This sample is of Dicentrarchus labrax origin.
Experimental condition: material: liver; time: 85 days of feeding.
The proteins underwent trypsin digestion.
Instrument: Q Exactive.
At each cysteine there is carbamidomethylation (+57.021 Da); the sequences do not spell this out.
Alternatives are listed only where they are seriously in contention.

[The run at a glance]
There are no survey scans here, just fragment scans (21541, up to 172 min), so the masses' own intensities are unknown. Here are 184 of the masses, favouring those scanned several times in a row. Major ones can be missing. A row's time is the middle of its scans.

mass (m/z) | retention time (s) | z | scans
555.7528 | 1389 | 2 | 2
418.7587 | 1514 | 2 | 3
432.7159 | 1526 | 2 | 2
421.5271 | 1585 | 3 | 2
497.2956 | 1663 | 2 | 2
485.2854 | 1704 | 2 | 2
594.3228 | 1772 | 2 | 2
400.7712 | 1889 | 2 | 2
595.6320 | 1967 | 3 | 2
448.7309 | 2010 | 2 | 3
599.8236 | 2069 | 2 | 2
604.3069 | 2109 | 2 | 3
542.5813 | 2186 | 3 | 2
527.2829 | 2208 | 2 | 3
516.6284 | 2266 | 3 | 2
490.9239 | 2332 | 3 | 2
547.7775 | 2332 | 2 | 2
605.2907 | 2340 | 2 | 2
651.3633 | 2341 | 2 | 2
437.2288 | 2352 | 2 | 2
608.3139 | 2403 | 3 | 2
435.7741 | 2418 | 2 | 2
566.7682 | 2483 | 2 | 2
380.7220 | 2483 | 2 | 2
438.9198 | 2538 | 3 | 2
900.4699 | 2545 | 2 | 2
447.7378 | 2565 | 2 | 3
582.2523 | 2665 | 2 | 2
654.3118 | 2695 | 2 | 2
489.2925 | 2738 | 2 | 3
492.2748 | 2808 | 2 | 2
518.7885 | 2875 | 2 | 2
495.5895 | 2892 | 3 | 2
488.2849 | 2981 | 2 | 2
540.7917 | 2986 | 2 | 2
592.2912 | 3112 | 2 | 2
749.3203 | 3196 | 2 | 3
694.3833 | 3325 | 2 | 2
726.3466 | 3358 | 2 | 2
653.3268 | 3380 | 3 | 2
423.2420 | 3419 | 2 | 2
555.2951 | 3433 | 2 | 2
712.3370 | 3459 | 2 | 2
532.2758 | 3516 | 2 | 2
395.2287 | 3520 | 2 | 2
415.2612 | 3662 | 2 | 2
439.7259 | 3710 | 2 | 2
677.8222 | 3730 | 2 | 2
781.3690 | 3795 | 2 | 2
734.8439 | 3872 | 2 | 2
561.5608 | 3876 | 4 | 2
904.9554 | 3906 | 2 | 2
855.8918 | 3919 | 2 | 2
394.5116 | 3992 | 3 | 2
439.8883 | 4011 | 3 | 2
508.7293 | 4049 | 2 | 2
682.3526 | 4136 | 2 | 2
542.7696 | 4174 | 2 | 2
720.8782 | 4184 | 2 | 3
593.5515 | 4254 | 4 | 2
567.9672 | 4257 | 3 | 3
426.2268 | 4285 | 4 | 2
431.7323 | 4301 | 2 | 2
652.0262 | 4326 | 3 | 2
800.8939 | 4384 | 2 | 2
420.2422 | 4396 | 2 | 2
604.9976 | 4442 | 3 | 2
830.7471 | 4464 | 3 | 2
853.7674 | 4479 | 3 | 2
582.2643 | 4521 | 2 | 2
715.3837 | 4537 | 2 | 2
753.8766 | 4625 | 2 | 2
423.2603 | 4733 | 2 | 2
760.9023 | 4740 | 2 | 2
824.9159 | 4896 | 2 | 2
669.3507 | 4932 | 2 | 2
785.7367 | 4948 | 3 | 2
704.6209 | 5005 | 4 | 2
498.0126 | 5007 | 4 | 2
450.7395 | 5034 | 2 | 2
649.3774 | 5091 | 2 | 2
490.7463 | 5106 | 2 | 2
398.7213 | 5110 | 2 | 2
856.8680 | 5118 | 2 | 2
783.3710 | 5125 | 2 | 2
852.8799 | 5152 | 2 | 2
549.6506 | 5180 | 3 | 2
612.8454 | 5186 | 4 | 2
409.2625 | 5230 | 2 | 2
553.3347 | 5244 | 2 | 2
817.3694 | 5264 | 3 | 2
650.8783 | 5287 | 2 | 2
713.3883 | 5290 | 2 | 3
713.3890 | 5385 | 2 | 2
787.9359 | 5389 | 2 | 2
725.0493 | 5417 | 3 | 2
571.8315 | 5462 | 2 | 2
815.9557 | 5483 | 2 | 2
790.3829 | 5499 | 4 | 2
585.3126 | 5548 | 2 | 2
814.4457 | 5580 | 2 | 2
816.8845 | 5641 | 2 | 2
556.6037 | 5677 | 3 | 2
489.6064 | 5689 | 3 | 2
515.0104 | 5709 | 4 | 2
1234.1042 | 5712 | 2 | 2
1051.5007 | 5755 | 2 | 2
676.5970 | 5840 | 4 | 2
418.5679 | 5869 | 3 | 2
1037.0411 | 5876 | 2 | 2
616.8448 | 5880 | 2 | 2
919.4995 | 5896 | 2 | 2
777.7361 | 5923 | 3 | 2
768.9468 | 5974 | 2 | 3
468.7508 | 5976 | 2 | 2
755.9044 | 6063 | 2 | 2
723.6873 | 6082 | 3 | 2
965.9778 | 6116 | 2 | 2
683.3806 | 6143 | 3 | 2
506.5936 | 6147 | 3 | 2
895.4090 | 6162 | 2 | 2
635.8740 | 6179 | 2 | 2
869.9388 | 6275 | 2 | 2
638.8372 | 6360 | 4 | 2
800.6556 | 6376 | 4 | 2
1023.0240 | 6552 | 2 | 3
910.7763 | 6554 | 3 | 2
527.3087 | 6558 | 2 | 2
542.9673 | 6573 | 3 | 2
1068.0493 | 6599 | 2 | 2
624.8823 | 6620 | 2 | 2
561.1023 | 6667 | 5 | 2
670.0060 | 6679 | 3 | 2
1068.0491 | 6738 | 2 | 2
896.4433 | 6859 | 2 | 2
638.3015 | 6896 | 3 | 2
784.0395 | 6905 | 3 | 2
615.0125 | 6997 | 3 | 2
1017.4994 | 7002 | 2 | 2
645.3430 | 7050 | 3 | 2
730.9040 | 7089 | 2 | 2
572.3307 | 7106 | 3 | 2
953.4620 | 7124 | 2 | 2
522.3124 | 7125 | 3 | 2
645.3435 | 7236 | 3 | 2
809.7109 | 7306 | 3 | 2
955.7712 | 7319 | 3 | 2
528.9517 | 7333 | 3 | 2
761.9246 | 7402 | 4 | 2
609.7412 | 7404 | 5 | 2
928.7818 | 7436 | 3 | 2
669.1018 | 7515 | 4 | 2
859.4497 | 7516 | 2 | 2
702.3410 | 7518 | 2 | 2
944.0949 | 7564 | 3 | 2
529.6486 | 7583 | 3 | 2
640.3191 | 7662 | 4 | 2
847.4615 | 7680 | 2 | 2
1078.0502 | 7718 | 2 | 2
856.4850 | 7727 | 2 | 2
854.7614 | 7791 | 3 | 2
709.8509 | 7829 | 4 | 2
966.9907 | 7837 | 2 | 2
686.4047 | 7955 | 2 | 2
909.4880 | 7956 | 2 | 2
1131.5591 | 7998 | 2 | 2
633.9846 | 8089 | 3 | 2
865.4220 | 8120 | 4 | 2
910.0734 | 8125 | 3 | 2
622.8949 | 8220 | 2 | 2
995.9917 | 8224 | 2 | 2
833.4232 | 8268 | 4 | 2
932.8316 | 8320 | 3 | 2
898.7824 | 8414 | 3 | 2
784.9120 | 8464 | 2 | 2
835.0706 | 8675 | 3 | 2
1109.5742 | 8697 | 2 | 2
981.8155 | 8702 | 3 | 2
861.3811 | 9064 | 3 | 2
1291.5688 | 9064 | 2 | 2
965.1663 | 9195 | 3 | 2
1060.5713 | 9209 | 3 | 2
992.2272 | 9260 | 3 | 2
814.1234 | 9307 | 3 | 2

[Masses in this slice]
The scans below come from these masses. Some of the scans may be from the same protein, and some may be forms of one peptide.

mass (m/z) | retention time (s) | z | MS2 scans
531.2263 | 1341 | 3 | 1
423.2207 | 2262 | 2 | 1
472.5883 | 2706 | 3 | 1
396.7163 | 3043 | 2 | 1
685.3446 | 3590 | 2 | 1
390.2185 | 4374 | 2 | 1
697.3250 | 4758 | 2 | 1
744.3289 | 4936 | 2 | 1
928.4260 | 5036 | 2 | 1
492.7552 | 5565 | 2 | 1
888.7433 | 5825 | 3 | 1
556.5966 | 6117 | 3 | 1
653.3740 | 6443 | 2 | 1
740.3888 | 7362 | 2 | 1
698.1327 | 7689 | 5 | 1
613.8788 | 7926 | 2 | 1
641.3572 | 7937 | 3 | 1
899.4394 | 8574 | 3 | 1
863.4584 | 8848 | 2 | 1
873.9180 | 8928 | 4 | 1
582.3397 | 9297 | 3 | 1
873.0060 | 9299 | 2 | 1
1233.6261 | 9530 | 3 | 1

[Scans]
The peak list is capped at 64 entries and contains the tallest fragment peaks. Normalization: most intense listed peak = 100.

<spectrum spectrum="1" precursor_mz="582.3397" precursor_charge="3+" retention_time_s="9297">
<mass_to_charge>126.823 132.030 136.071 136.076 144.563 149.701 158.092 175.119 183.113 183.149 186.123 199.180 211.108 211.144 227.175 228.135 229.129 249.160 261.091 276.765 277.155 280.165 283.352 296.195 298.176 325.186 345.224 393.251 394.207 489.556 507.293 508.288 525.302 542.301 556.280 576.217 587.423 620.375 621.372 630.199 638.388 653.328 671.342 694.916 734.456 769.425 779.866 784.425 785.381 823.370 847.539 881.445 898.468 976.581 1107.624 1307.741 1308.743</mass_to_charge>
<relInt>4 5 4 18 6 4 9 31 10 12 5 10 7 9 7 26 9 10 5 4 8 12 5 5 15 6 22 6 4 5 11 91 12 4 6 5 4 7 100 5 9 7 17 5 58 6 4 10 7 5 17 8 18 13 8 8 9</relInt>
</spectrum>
Matched peaks:
mz,ion
621.372,y5
508.288,y4
734.456,y6
175.119,y1
228.135,b2
345.224,y3
136.076,immonium Y
898.468,b8
847.539,y7
671.342,int PLSLME
298.176,int PLS
976.581,y8
183.149,int PL-CO
525.302,b5
280.165,int PLS-H2O
507.293,b5-H2O
249.160,int LY-CO
199.180,int II-CO
158.092,y1-NH3
1308.743,y11+i
211.144,int PL
638.388,b6
229.129,y2-NH3
1307.741,y11
1107.624,y9
881.445,b8-NH3
277.155,int LY
211.108,b2-NH3
227.175,int II
620.375,b6-H2O
769.425,b7
325.186,b3
261.091,int ME
542.301,int PLSLM
Call: INPLSLMEIILYVAR
Assignment confidence: 99%
Protein: 26S proteasome non-ATPase regulatory subunit 13 (psmd13, A0A8P4KGT8)

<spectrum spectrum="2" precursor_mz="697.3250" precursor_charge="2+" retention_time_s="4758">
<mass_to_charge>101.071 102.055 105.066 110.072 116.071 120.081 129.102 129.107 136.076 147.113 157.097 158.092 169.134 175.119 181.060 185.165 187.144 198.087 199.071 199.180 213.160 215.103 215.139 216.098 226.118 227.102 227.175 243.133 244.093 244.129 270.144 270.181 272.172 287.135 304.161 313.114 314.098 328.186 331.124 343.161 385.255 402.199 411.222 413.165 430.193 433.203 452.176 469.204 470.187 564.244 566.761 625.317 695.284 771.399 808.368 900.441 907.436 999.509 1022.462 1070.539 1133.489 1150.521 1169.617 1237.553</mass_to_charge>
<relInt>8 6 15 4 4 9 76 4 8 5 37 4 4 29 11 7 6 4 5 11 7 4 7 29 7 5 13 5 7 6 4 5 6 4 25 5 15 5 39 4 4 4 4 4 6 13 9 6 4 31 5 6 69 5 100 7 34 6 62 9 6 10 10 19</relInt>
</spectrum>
Matched peaks:
mz,ion
808.368,y6
129.102,a2
695.284,y5
1022.462,y8
331.124,int SQD
157.097,b2
907.436,y7
564.244,y4
175.119,y1
216.098,int SQ
304.161,y2
1237.553,y10
433.203,y3
1150.521,y9
101.071,immonium Q
226.118,b3-H2O
213.160,int VL
244.093,int QD
185.165,int VL-CO
244.129,b3
102.055,immonium E
1133.489,y9-NH3
430.193,int VSQD
469.204,b5-H2O
313.114,int SQD-H2O
328.186,int DVL
566.761,y9-H2O^2
287.135,y2-NH3
158.092,y1-NH3
198.087,int SQ-H2O
215.103,int DV
470.187,b5-NH3
343.161,int QDV
Call: GVSQDVLMMEER
Assignment confidence: 99%
Protein: Canalicular multispecific organic anion transporter 1 (abcc2, A0A8P4K7F6)

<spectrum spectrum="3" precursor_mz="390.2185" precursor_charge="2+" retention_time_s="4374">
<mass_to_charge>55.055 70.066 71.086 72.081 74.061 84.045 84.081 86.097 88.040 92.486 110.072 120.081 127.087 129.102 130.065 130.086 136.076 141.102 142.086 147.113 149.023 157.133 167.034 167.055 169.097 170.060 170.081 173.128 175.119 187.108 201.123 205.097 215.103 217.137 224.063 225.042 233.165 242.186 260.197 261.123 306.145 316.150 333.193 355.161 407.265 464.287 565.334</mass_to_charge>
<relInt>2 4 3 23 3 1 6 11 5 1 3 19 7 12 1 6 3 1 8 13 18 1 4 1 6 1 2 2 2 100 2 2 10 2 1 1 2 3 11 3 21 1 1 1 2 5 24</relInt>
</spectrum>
Matched peaks:
mz,ion
187.108,a2
565.334,y5
72.081,immonium V
306.145,int TGF
120.081,immonium F
147.113,y1
129.102,y1-H2O
86.097,immonium L/I
260.197,y2
215.103,b2
130.086,y1-NH3
84.081,immonium K-NH3
464.287,y4
88.040,a1
242.186,y2-H2O
74.061,immonium T
173.128,int VT-CO
407.265,y3
205.097,int GF
201.123,int VT
316.150,b3
355.161,b4-H2O
Call: DVTGFLK
Assignment confidence: 98%
Protein: 26S proteasome non-ATPase regulatory subunit 13 (psmd13, A0A8P4KGT8)

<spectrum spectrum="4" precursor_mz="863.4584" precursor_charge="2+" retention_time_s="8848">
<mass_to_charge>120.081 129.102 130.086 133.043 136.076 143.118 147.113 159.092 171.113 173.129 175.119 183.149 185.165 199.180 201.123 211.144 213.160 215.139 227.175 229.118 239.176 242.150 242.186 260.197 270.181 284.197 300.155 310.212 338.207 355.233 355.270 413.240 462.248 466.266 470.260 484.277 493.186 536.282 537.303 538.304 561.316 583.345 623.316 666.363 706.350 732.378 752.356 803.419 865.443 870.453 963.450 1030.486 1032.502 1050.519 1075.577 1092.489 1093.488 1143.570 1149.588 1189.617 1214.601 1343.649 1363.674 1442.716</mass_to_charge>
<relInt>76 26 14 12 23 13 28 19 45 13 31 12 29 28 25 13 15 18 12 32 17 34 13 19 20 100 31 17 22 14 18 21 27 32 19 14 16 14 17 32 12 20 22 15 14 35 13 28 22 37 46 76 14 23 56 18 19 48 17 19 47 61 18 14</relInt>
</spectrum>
Matched peaks:
mz,ion
284.197,b3
1030.486,y8
120.081,immonium F
1343.649,y11
1143.570,y9
1214.601,y10
171.113,b2
870.453,y7
538.304,y4
300.155,int VEA
147.113,y1
129.102,y1-H2O
413.240,int LVEA
583.345,b6
270.181,int GLV
260.197,y2
493.186,int CGFQ
666.363,y5
1442.716,y12
130.086,y1-NH3
242.186,y2-H2O
143.118,a2
133.043,immonium C(cam)
Call: IGLVEALCGFQFMLK
Assignment confidence: 99%
Protein: DnaJ homolog subfamily A member 2 (dnaja2a, A0A8C4F5Q2)

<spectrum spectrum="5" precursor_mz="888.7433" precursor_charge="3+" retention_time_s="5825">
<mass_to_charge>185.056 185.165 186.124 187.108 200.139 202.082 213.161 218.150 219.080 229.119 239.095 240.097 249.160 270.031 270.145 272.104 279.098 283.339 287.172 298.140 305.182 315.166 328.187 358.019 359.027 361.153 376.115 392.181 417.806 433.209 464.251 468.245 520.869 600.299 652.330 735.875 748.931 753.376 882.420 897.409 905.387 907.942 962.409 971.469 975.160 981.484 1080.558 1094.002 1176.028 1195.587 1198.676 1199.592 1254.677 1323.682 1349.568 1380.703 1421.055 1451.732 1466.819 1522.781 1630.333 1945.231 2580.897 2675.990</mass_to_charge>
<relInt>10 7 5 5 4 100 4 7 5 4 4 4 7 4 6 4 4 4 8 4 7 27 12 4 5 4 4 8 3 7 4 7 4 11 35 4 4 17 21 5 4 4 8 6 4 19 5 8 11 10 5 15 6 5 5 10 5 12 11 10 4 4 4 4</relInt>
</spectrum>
Matched peaks:
mz,ion
202.082,b2
652.330,y6
315.166,b3
882.420,y8
981.484,y9
753.376,y7
1451.732,y14
328.187,int VVE
1522.781,y15
185.056,b2-NH3
1380.703,y13
1195.587,y11
1094.002,y21^2
392.181,int LYD
287.172,a3
305.182,y3
468.245,y4
218.150,y2
219.080,int SM
186.124,int GK
1080.558,y10
1323.682,y12
361.153,int ASMA
229.119,int VE
298.140,b3-NH3
279.098,int YD
200.139,y2-H2O
376.115,int DME
Call: SNLYDMEASMAAGKDVVETPSYSAK
Assignment confidence: 99%
Protein: Vitellogenin domain-containing protein (apobb.1, A0A8C4GX89)

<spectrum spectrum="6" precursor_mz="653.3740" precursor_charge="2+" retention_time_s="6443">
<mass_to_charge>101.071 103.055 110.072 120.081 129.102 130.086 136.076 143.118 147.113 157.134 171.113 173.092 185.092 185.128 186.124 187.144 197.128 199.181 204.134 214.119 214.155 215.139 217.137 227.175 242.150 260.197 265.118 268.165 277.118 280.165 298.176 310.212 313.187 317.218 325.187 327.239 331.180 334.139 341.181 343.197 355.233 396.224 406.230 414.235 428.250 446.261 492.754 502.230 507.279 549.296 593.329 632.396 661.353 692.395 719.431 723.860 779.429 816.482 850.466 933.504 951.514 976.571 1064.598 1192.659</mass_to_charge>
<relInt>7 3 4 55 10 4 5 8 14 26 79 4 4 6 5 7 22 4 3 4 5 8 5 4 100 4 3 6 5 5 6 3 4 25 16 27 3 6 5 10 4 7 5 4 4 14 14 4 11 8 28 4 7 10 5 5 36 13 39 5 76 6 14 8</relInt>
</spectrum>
Matched peaks:
mz,ion
242.150,b3
171.113,b2
951.514,y9
120.081,immonium F
850.466,y8
779.429,y7
593.329,y5
327.239,a4
157.134,int AI-CO
317.218,y3
197.128,int IT-H2O
446.261,y4
147.113,y1
1064.598,y10
129.102,y1-H2O
692.395,y6
343.197,int GAIT
143.118,a2
1192.659,y12
215.139,int IT
187.144,int IT-CO
185.128,int AI
334.139,int FEG
933.504,y9-H2O
214.155,a3
277.118,int FE
130.086,y1-NH3
355.233,b4
428.250,y4-H2O
260.197,y2
173.092,int TA
Call: LGAITASVFEGLK
Assignment confidence: 99%
Protein: Vitellogenin domain-containing protein (apobb.1, A0A8C4GX89)

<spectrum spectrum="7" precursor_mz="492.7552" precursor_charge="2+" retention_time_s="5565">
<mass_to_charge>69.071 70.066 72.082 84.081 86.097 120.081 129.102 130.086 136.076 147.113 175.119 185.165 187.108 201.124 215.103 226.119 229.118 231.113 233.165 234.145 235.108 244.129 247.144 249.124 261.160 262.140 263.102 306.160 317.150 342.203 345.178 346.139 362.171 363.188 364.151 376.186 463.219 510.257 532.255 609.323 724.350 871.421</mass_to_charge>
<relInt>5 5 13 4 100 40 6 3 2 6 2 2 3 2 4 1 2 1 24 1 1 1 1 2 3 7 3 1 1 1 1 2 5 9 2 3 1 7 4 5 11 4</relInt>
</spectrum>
Matched peaks:
mz,ion
86.097,immonium L/I
120.081,immonium F
233.165,a2
72.082,immonium V
724.350,y6
363.188,y3
262.140,y2
510.257,y4
129.102,y1-H2O
147.113,y1
362.171,int FDV
609.323,y5
215.103,int DV
84.081,immonium K-NH3
871.421,y7
261.160,b2
376.186,b3
263.102,int FD
187.108,int DV-CO
130.086,y1-NH3
364.151,int FTD
249.124,int FT
346.139,int FTD-H2O
345.178,y3-H2O
463.219,int DVFT
231.113,int FT-H2O
244.129,y2-H2O
247.144,int VF
235.108,int FD-CO
Call: IFDVFTDK
Assignment confidence: 99%
Protein: Alpha-galactosidase (LOC127367896, A0A8C4EKG7)

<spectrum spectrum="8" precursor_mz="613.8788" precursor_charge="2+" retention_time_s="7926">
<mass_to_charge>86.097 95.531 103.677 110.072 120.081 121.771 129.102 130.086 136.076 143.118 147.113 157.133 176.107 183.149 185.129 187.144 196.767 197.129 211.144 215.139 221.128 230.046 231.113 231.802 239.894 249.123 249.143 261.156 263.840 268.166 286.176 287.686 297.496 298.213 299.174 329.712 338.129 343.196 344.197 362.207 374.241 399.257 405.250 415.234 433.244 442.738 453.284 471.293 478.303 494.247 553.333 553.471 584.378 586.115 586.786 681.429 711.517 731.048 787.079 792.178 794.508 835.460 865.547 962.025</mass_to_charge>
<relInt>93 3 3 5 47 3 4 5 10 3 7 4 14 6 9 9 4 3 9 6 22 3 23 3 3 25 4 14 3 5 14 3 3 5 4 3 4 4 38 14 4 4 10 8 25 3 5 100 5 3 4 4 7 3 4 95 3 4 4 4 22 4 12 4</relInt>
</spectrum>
Matched peaks:
mz,ion
471.293,y5
681.429,y7
86.097,immonium L/I
120.081,immonium F
344.197,b3-H2O
433.244,b4
249.123,b2
231.113,b2-H2O
794.508,y8
221.128,a2
261.156,y3
286.176,int TIA
362.207,b3
865.547,y9
405.250,a4
185.129,int IA
211.144,int IP
187.144,int TI-CO
415.234,b4-H2O
584.378,y6
147.113,y1
183.149,int IP-CO
215.139,int TI
268.166,int PLG
298.213,int IAI
478.303,int PLPLG
130.086,y1-NH3
374.241,y4
157.133,int IA-CO
399.257,int TIAI
129.102,y1-H2O
197.129,int TI-H2O
Call: FTIAIPLPLGGK
Assignment confidence: 99%
Protein: Vitellogenin domain-containing protein (apobb.1, A0A8C4GX89)

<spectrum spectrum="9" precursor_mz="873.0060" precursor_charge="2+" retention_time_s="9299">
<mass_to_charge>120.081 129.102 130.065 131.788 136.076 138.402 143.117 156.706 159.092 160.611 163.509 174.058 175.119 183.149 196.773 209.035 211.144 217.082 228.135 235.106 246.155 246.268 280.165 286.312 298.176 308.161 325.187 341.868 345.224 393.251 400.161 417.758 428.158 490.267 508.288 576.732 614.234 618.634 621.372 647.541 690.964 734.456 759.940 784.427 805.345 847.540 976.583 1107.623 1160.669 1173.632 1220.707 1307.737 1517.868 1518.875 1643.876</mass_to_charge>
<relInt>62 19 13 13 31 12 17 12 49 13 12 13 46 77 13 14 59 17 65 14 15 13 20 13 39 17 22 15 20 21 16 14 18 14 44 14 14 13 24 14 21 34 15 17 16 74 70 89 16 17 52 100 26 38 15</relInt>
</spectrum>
Same neutral mass as scan 1, in a different charge state and at about the same time. Recurring here: that scan's y3, y4, y5, y6, y7, y8, y9 and y11.
Matched peaks:
mz,ion
1307.737,y11
1107.623,y9
183.149,int PL-CO
847.540,y7
976.583,y8
228.135,b2
211.144,int PL
1220.707,y10
175.119,y1
508.288,y4
298.176,int PLS
1518.875,y13+i
734.456,y6
136.076,immonium Y
1517.868,y13
621.372,y5
325.187,b3
280.165,int PLS-H2O
345.224,y3
308.161,b3-NH3
246.155,y2
Call: INPLSLMEIILYVAR
Assignment confidence: 99%
Protein: 26S proteasome non-ATPase regulatory subunit 13 (psmd13, A0A8P4KGT8)

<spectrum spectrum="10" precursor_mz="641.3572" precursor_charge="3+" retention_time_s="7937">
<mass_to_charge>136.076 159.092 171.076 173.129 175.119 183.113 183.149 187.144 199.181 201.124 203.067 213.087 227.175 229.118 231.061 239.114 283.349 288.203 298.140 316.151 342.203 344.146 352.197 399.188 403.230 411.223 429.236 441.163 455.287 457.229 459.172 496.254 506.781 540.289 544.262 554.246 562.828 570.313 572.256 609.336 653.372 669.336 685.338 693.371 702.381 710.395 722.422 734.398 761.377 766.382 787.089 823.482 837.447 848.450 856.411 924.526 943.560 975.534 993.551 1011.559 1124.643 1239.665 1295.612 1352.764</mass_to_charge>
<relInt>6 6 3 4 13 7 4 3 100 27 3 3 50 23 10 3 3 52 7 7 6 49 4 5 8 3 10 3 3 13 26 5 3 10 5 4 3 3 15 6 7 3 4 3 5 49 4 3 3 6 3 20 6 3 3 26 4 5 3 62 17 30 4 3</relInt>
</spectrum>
Matched peaks:
mz,ion
199.181,a2
1011.559,y9
288.203,y2
227.175,b2
710.395,y6
344.146,int IDD
1239.665,y11
201.124,int IS
459.172,int DDID
924.526,y8
229.118,int ID
823.482,y7
1124.643,y10
457.229,int LIDD
175.119,y1
231.061,int DD
540.289,y4
429.236,int IDIS
403.230,y3
298.140,int DIS-H2O
316.151,int DIS
653.372,y5
183.113,int IS-H2O
342.203,int LID
173.129,int IS-CO
848.450,y15^2
734.398,y13^2
993.551,y9-H2O
570.313,b5
455.287,b4
693.371,y6-NH3
203.067,int DD-CO
1352.764,y12
562.828,y10^2
Call: ILIDDIDISTIGLHDLR
Assignment confidence: 99%
Protein: Canalicular multispecific organic anion transporter 1 (abcc2, A0A8P4K7F6)

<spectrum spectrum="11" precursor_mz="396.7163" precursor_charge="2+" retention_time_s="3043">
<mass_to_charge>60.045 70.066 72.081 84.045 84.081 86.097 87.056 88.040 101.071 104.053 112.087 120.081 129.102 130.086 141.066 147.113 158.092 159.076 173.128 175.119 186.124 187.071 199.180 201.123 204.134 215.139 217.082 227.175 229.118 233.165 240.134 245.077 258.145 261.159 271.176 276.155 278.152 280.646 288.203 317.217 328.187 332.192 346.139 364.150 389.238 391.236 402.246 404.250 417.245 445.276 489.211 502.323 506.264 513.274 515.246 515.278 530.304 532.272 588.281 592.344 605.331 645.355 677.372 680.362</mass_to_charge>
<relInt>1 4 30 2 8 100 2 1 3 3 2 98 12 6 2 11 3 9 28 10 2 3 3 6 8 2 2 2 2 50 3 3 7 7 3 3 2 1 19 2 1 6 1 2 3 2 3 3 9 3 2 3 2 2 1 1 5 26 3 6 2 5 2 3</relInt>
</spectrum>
Matched peaks:
mz,ion
86.097,immonium L/I
120.081,immonium F
233.165,a2
173.128,int LS-CO
532.272,b5
129.102,y1-H2O
147.113,y1
84.081,immonium K-NH3
261.159,b2
201.123,int LS
130.086,y1-NH3
645.355,y6
70.066,immonium P
87.056,immonium N
60.045,immonium S
515.246,y5-NH3
Call: FLSSPNK
Assignment confidence: 90%
Protein: Ryanodine receptor 3 (LOC127355334, A0A8C4E7N2)

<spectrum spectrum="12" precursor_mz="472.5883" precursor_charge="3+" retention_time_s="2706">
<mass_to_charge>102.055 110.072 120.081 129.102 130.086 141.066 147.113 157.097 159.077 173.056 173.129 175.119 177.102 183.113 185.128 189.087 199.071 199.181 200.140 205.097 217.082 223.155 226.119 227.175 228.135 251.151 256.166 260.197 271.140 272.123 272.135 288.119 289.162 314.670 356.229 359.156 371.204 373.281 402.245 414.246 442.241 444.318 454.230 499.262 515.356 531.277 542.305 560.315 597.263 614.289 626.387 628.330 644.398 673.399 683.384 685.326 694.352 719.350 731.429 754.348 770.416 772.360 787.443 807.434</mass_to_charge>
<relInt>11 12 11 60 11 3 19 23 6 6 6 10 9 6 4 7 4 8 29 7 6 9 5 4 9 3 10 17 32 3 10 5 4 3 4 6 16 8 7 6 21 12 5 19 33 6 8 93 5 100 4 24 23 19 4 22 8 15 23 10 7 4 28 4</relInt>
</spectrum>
Matched peaks:
mz,ion
614.289,b6
129.102,y1-H2O
515.356,y5
731.429,y7
644.398,y6
685.326,b7
442.241,b4
499.262,b5
147.113,y1
260.197,y2
371.204,b3
444.318,y4
130.086,y1-NH3
102.055,immonium E
256.166,int AAL
272.135,b2
754.348,b8-H2O
228.135,int VAG
177.102,b3-H2O^2
373.281,y3
414.246,a4
359.156,int ASEA
288.119,int ASE
597.263,b6-NH3
626.387,y6-H2O
772.360,b8
272.123,int EAA
Call: RDVAGDASEAALLK
Assignment confidence: 99%
Protein: Sodium/potassium-transporting ATPase subunit alpha (A0A0H4U807)

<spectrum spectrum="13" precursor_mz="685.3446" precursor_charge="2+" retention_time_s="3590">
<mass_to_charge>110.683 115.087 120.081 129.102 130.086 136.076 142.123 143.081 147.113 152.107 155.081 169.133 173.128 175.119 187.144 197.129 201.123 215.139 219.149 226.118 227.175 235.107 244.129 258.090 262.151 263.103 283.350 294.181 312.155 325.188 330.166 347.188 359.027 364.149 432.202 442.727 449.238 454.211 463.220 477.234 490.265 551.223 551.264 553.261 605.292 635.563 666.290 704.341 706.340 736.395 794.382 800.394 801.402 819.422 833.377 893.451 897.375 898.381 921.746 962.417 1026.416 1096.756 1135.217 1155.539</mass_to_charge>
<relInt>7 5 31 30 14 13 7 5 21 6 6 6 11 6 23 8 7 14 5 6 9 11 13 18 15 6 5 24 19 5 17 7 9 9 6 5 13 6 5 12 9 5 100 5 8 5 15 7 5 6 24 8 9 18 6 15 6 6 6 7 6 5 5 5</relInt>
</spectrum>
Matched peaks:
mz,ion
551.264,y4
120.081,immonium F
129.102,y1-H2O
794.382,y6
294.181,y2
187.144,a2
147.113,y1
312.155,b3-H2O
258.090,int PC
819.422,b7
330.166,b3
666.290,y5
893.451,y7
130.086,y1-NH3
215.139,b2
449.238,a4
244.129,int KD
477.234,b4
235.107,int DF-CO
490.265,int DFVK
364.149,int TDF
197.129,b2-H2O
454.211,y3
263.103,int DF
1155.539,y9
463.220,int TDFV
Call: LTDFVKDPCFK
Assignment confidence: 99%
Protein: 26S proteasome non-ATPase regulatory subunit 13 (psmd13, A0A8P4KGT8)

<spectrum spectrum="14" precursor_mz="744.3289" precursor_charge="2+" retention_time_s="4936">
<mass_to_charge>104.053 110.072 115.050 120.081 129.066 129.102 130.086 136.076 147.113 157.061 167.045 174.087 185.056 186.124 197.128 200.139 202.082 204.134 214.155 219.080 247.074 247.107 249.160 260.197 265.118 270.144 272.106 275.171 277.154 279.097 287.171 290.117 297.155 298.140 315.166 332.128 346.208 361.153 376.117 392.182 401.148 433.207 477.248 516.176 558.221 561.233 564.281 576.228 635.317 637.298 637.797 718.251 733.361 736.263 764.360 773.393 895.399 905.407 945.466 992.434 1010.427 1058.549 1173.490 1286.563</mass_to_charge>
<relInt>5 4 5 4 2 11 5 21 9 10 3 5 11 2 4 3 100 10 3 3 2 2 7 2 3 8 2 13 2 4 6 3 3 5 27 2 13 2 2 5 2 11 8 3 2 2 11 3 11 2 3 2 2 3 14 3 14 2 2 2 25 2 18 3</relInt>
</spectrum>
Against scan 5, this peptide measures about 1176.56 Da lighter. The peaks in common include that scan's b2 and b3. Moved by the same mass: scan 5's y12 to 147.113 (y1 here), y13 to 204.134 (y2 here), y14 to 275.171 (y3 here), y15 to 346.208 (y4 here).
Matched peaks:
mz,ion
202.082,b2
315.166,b3
1010.427,y10
136.076,immonium Y
1173.490,y11
764.360,y8
895.399,y9
346.208,y4
275.171,y3
129.102,y1-H2O
635.317,y7
185.056,b2-NH3
564.281,y6
204.134,y2
147.113,y1
477.248,y5
249.160,int LY-CO
287.171,a3
130.086,y1-NH3
392.182,int LYD
104.053,immonium M
298.140,b3-NH3
174.087,a2
279.097,int YD
290.117,int ASM
219.080,int SM
1286.563,y12
297.155,b3-H2O
576.228,b5-NH3
186.124,y2-H2O
376.117,int DME
361.153,int ASMA
272.106,int ASM-H2O
129.066,int AG
332.128,int MEA
247.074,int DM
277.154,int LY
Call: SNLYDMEASMAAGK
Assignment confidence: 99%
Protein: Vitellogenin domain-containing protein (apobb.1, A0A8C4GX89)

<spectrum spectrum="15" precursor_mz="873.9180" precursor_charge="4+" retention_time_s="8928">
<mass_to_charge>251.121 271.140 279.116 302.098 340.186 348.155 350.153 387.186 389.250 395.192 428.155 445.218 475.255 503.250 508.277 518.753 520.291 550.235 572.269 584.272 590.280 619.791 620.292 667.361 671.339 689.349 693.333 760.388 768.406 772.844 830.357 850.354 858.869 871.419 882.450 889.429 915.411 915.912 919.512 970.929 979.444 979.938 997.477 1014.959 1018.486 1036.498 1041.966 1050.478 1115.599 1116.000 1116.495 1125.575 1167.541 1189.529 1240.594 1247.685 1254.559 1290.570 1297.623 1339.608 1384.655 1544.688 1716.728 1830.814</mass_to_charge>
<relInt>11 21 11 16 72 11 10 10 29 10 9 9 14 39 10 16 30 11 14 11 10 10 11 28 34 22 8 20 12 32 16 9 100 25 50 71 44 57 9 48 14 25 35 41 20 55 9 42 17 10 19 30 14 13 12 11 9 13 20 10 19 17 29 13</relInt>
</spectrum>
Matched peaks:
mz,ion
858.869,y15^2
340.186,int IPE
915.912,y16^2+i
882.450,y7
970.929,y17-NH3^2
915.411,y16^2
1050.478,y19^2
1014.959,y18^2
503.250,int PEIY
997.477,y8
772.844,y13^2
520.291,y4
1125.575,y9
1716.728,y15
389.250,y3
667.361,y5
979.938,y17^2+i
689.349,int PEIYSV
271.140,int AAQ
1297.623,y11
1384.655,y12
1116.495,y20^2+i
1115.599,b10
1544.688,y13
830.357,y14^2
979.444,y17^2
1189.529,y21^2
768.406,y6
1240.594,y10
279.116,int FM
251.121,int FM-CO
348.155,int AEF
1116.000,y20^2
590.280,int PEIYS
387.186,int SVAE
350.153,int FMA
1041.966,y19-NH3^2
850.354,y15-NH3^2
Call: LIPEIYSVAEFMAAQLGDCSGDKDNTFMTLR
Assignment confidence: 99%
Protein: Vitellogenin domain-containing protein (apobb.1, A0A8C4GX89)

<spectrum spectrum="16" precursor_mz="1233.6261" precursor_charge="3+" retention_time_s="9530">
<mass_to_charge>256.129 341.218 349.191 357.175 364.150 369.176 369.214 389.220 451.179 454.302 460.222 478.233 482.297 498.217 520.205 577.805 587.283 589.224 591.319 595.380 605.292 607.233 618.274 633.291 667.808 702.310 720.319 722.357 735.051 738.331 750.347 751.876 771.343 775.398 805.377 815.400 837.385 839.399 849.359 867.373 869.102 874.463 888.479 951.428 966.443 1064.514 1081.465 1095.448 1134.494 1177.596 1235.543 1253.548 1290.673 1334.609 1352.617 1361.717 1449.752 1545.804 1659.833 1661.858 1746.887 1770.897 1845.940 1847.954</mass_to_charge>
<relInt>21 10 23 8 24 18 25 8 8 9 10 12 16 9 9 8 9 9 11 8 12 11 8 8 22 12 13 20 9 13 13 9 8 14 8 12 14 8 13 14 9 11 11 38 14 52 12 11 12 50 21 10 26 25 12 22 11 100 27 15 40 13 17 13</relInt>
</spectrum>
Matched peaks:
mz,ion
1545.804,y14
1064.514,y9
1177.596,y10
1746.887,y16
951.428,y8
1659.833,y15
1290.673,y11
369.214,int PSAL
1334.609,b13-H2O
364.150,b3
349.191,y3
1361.717,y12
256.129,int PSA
1235.543,b12-H2O
722.357,y6
1845.940,y17
482.297,int PSALL
837.385,y7
966.443,b9
867.373,b8
720.319,b7-H2O
849.359,b8-H2O
738.331,b7
1352.617,b13
1134.494,b11-H2O
478.233,y4
1081.465,b10
591.319,y5
607.233,b6-H2O
341.218,int LIN
460.222,y4-H2O
1253.548,b12
520.205,b5-H2O
454.302,int LLIN
389.220,int FALG
595.380,int PSALLI
451.179,b4
Call: TFDSSSLEVDATVFALGLVSNPSALLINDMLEMAK
Assignment confidence: 99%
Protein: Vitellogenin domain-containing protein (apobb.1, A0A8C4GX89)

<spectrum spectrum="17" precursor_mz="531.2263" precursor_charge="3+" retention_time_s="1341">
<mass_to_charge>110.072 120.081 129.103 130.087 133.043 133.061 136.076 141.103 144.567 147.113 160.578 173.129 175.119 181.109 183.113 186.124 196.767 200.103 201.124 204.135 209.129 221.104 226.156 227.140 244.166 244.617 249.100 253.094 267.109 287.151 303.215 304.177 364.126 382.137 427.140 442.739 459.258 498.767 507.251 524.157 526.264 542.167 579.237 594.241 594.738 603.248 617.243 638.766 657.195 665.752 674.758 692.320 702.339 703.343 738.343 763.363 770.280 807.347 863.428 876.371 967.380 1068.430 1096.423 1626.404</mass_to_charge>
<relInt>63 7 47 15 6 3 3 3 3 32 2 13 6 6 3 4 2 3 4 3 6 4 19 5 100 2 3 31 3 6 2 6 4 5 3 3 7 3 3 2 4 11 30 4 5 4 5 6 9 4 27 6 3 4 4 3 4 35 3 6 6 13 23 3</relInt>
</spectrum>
Matched peaks:
mz,ion
244.166,y2
110.072,immonium H
129.103,y1-H2O
807.347,b6
147.113,y1
253.094,int HD
579.237,b4
674.758,b10^2
1096.423,b8
226.156,y2-H2O
130.087,y1-NH3
1068.430,a8
542.167,int DCEH
120.081,immonium F
692.320,b5
967.380,b7
287.151,b2-NH3
304.177,b2
133.043,immonium C(cam)
227.140,y2-NH3
617.243,b9^2
382.137,int EHD
665.752,b10-H2O^2
364.126,int EHD-H2O
267.109,int EH
249.100,int EH-H2O
427.140,int CEH
Call: FRCDIDCEHDPK
Assignment confidence: 99%
Protein: Alpha-galactosidase (LOC127367896, A0A8C4EKG7)

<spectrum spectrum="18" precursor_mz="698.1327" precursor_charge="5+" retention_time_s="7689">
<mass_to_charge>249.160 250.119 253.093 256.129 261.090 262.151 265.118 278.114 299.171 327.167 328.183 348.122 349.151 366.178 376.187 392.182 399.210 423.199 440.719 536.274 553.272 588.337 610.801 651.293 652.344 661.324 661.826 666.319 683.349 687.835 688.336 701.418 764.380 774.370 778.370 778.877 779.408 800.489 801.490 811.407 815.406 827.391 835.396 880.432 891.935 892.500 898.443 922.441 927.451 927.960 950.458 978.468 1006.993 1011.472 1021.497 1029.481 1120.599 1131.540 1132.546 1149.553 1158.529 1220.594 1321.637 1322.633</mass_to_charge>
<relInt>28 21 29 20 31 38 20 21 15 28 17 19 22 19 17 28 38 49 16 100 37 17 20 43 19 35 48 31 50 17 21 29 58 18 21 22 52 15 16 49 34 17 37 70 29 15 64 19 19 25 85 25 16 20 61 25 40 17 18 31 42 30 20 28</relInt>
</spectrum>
Matched peaks:
mz,ion
950.458,y7
880.432,b8-H2O
898.443,b8
1021.497,y8
764.380,y6
683.349,b6
423.199,b4
811.407,b7
661.826,y11^2+i
651.293,y5
1158.529,b10
399.210,y3
262.151,y2
835.396,y14^2
661.324,y11^2
1149.553,y9
261.090,int ME
1220.594,y10
891.935,y15^2
253.093,int HD
327.167,int PSAA
1322.633,y11+i
1029.481,b9
927.960,y16^2+i
778.877,y13^2+i
349.151,int NYA
778.370,y13^2
688.336,y12-NH3^2
278.114,int NY
250.119,int NY-CO
1321.637,y11
256.129,int PSA
1011.472,b9-H2O
610.801,y10^2
348.122,int SME
366.178,int HDI
927.451,y16^2
1132.546,y9-H2O+i
1131.540,y9-H2O
687.835,y12-H2O^2
376.187,int DIF
440.719,b8-H2O^2
299.171,int ALN
Call: AVHDIFQSMEYGPSAALNYATAQAWLDHHSR
Assignment confidence: 99%
Protein: Aldehyde dehydrogenase 16 family, member A1 (aldh16a1, A0A8C4HNL2)
Looks chimeric with: YLDLILNDYVR (2+, m/z 698.88): b3 392.182, y5 666.319, y6 779.408, y9 1120.599

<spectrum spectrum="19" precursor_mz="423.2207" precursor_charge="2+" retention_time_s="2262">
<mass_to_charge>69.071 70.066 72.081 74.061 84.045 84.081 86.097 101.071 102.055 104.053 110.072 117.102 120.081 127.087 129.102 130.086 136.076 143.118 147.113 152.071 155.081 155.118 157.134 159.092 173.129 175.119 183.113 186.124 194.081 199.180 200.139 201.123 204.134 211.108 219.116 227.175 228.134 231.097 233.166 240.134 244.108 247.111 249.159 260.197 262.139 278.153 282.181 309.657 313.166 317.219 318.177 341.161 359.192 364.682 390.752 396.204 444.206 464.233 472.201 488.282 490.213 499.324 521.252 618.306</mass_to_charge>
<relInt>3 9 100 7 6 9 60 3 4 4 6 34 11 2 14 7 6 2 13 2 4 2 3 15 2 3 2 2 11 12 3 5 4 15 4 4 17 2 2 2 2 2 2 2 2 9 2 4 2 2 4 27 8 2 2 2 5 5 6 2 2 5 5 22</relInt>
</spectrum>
Matched peaks:
mz,ion
72.081,immonium V
341.161,int PGW
618.306,y5
228.134,b2
211.108,b2-NH3
159.092,immonium W
129.102,y1-H2O
147.113,y1
70.066,immonium P
278.153,y2
84.081,immonium K-NH3
130.086,y1-NH3
472.201,int PGWM
84.045,immonium Q-NH3
521.252,y4
464.233,y3
104.053,immonium M
155.081,int PG
309.657,y5^2
200.139,a2
101.071,immonium Q
244.108,int GW
127.087,int PG-CO
Call: VQPGWMK
Assignment confidence: 75%
Other possibilities: something else (prob. 25%)
Protein: Aldehyde dehydrogenase 16 family, member A1 (aldh16a1, A0A8C4HNL2), if the peptide is right

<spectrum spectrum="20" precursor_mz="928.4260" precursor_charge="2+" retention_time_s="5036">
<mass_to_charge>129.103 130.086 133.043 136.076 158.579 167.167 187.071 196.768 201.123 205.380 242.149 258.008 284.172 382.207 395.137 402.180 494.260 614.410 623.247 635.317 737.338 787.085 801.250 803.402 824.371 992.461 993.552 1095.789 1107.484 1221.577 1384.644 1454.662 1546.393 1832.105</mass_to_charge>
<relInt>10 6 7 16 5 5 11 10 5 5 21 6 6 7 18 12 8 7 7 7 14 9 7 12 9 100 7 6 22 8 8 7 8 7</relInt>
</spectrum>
Matched peaks:
mz,ion
992.461,y10
1107.484,y11
242.149,b2
395.137,int CAY
136.076,immonium Y
737.338,y7
402.180,b3
824.371,y8
133.043,immonium C(cam)
1454.662,y14
Call: LQCAYLDPASPGMGYGR
Assignment confidence: 90%
Protein: Rho GTPase-activating protein 35 (arhgap35a, A0A8C4GEF6)

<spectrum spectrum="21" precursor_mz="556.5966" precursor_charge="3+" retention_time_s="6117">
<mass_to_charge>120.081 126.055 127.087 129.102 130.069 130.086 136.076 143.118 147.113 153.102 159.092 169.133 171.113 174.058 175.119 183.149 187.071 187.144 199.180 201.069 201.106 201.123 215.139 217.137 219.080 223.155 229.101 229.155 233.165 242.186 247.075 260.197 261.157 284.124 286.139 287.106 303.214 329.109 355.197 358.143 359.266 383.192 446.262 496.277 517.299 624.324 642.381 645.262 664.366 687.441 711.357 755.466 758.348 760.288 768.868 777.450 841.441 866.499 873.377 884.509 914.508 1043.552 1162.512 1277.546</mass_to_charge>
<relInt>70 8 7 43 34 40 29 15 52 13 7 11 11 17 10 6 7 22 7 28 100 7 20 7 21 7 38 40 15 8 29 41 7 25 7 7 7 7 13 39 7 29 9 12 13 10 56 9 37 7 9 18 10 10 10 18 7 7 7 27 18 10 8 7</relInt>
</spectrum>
Matched peaks:
mz,ion
120.081,immonium F
147.113,y1
129.102,y1-H2O
260.197,y2
130.086,y1-NH3
664.366,y6
247.075,b2
219.080,a2
914.508,y8
777.450,y7
517.299,y5
1043.552,y9
624.324,y11^2
768.868,y14^2
446.262,y4
711.357,y13^2
242.186,y2-H2O
Call: MDSSGFEHIFAGEIK
Assignment confidence: 99%
Protein: Uridylate-specific endoribonuclease (endou, A0A8C4DHF6)

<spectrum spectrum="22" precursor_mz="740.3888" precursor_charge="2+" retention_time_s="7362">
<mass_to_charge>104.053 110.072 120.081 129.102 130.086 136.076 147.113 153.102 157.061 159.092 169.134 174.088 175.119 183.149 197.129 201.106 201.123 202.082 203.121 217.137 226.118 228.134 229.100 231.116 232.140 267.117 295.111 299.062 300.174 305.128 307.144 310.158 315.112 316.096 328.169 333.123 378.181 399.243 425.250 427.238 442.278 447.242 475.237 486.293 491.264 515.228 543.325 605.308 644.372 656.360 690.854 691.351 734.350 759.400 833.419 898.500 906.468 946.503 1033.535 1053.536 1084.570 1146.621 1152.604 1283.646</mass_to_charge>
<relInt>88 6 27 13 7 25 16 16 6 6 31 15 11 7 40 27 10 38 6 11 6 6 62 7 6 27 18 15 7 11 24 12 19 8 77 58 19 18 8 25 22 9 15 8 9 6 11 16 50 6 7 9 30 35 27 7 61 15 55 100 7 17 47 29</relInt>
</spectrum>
Matched peaks:
mz,ion
1053.536,y9
104.053,immonium M
328.169,b3
229.100,int PM
906.468,y8
644.372,y6
1152.604,y10
197.129,b2
759.400,y7
169.134,a2
1283.646,y11
120.081,immonium F
201.106,int PM-CO
427.238,b4
442.278,y4
399.243,a4
475.237,int PMVF
310.158,b3-H2O
175.119,y1
543.325,y5
691.351,y12^2+i
425.250,y4-NH3
690.854,y12^2
300.174,a3
231.116,int MV
203.121,int MV-CO
232.140,y2
Call: VPMVFFDTTPIGR
Assignment confidence: 99%
Protein: Canalicular multispecific organic anion transporter 1 (abcc2, A0A8P4K7F6)
Looks chimeric with: NSMISLVENLACK (2+, m/z 739.87): y1 147.113, b2 202.082, y2 307.144, b3 333.123, y3 378.181, y4 491.264, y5 605.308, y6 734.350, y7 833.419, y8 946.503, y9 1033.535, y10 1146.621

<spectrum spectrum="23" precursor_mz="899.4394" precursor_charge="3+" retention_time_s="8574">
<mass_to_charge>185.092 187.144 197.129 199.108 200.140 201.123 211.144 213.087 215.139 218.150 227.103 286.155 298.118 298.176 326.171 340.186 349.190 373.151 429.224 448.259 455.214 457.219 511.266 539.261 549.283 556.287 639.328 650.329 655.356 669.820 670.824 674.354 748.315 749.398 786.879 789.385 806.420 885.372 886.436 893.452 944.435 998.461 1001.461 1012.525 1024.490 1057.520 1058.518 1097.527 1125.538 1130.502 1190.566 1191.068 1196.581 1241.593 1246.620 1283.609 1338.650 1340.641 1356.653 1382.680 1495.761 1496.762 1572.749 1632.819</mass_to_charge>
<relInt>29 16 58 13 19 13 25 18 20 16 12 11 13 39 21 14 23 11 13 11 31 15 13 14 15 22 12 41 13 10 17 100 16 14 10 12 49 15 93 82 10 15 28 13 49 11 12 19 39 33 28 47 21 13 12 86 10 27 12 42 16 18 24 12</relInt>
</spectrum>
Matched peaks:
mz,ion
674.354,y6
886.436,y8
1130.502,y10
455.214,int DPIE
1001.461,y9
1340.641,y12
349.190,y3
556.287,b5
326.171,int DPI
200.140,y2-H2O
670.824,y12^2
218.150,y2
457.219,b4
340.186,int PIE
539.261,b5-NH3
429.224,a4
201.123,y2-NH3
655.356,b6
1356.653,b12
789.385,y7
373.151,int WAD
448.259,y4
286.155,b2
1338.650,b12-H2O
Call: VWGNVVTVEWADPIEDPDPEVMAK
Assignment confidence: 99%
Protein: Synaptotagmin binding cytoplasmic RNA interacting protein (A0A8C4D9Y9)

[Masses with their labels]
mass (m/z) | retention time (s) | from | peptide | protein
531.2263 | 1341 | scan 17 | FRCDIDCEHDPK | Alpha-galactosidase (A0A8C4EKG7)
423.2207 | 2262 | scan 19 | VQPGWMK (uncertain) | aldh16a1, if the peptide is right
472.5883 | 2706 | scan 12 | RDVAGDASEAALLK | Sodium/potassium-transporting ATPase subunit alpha (A0A0H4U807)
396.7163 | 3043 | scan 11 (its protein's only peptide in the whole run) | FLSSPNK | Ryanodine receptor 3 (A0A8C4E7N2) (rests on one peptide)
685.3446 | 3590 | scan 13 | LTDFVKDPCFK | psmd13
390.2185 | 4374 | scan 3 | DVTGFLK | psmd13
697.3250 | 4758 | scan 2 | GVSQDVLMMEER | abcc2
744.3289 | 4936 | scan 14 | SNLYDMEASMAAGK | apobb.1
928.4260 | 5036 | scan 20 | LQCAYLDPASPGMGYGR | arhgap35a
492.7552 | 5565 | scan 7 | IFDVFTDK | Alpha-galactosidase (A0A8C4EKG7)
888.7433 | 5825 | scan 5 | SNLYDMEASMAAGKDVVETPSYSAK | apobb.1
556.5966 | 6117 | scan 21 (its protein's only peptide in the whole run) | MDSSGFEHIFAGEIK | endou (rests on one peptide)
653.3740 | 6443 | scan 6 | LGAITASVFEGLK | apobb.1
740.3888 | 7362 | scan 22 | VPMVFFDTTPIGR | abcc2
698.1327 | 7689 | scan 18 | AVHDIFQSMEYGPSAALNYATAQAWLDHHSR | aldh16a1
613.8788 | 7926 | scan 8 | FTIAIPLPLGGK | apobb.1
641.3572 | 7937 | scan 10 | ILIDDIDISTIGLHDLR | abcc2
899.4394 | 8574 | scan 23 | VWGNVVTVEWADPIEDPDPEVMAK | Synaptotagmin binding cytoplasmic RNA interacting protein (A0A8C4D9Y9)
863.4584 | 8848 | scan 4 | IGLVEALCGFQFMLK | dnaja2a
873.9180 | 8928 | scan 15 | LIPEIYSVAEFMAAQLGDCSGDKDNTFMTLR | apobb.1
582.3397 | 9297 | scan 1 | INPLSLMEIILYVAR | psmd13
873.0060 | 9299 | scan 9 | INPLSLMEIILYVAR | psmd13
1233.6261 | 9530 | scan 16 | TFDSSSLEVDATVFALGLVSNPSALLINDMLEMAK | apobb.1

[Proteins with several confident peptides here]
- Scans 1, 3, 9 and 13: 3 peptides of 26S proteasome non-ATPase regulatory subunit 13 (psmd13, A0A8P4KGT8). These scans cover residues 3-9, 43-53 and 73-87 of its 378 residues.
- Scans 2, 10 and 22: 3 peptides of Canalicular multispecific organic anion transporter 1 (abcc2, A0A8P4K7F6). These scans cover residues 323-334, 1103-1115 and 1394-1410 of its 1581 residues.
- Scans 5, 6, 8, 14, 15 and 16: 6 peptides of Vitellogenin domain-containing protein (apobb.1, A0A8C4GX89). These scans cover residues 384-418, 443-473, 1247-1258, 1317-1341 and 3051-3063 of its 3807 residues.
- Scans 7 and 17: 2 peptides of Alpha-galactosidase (LOC127367896, A0A8C4EKG7). These scans cover residues 37-48 and 369-376 of its 434 residues.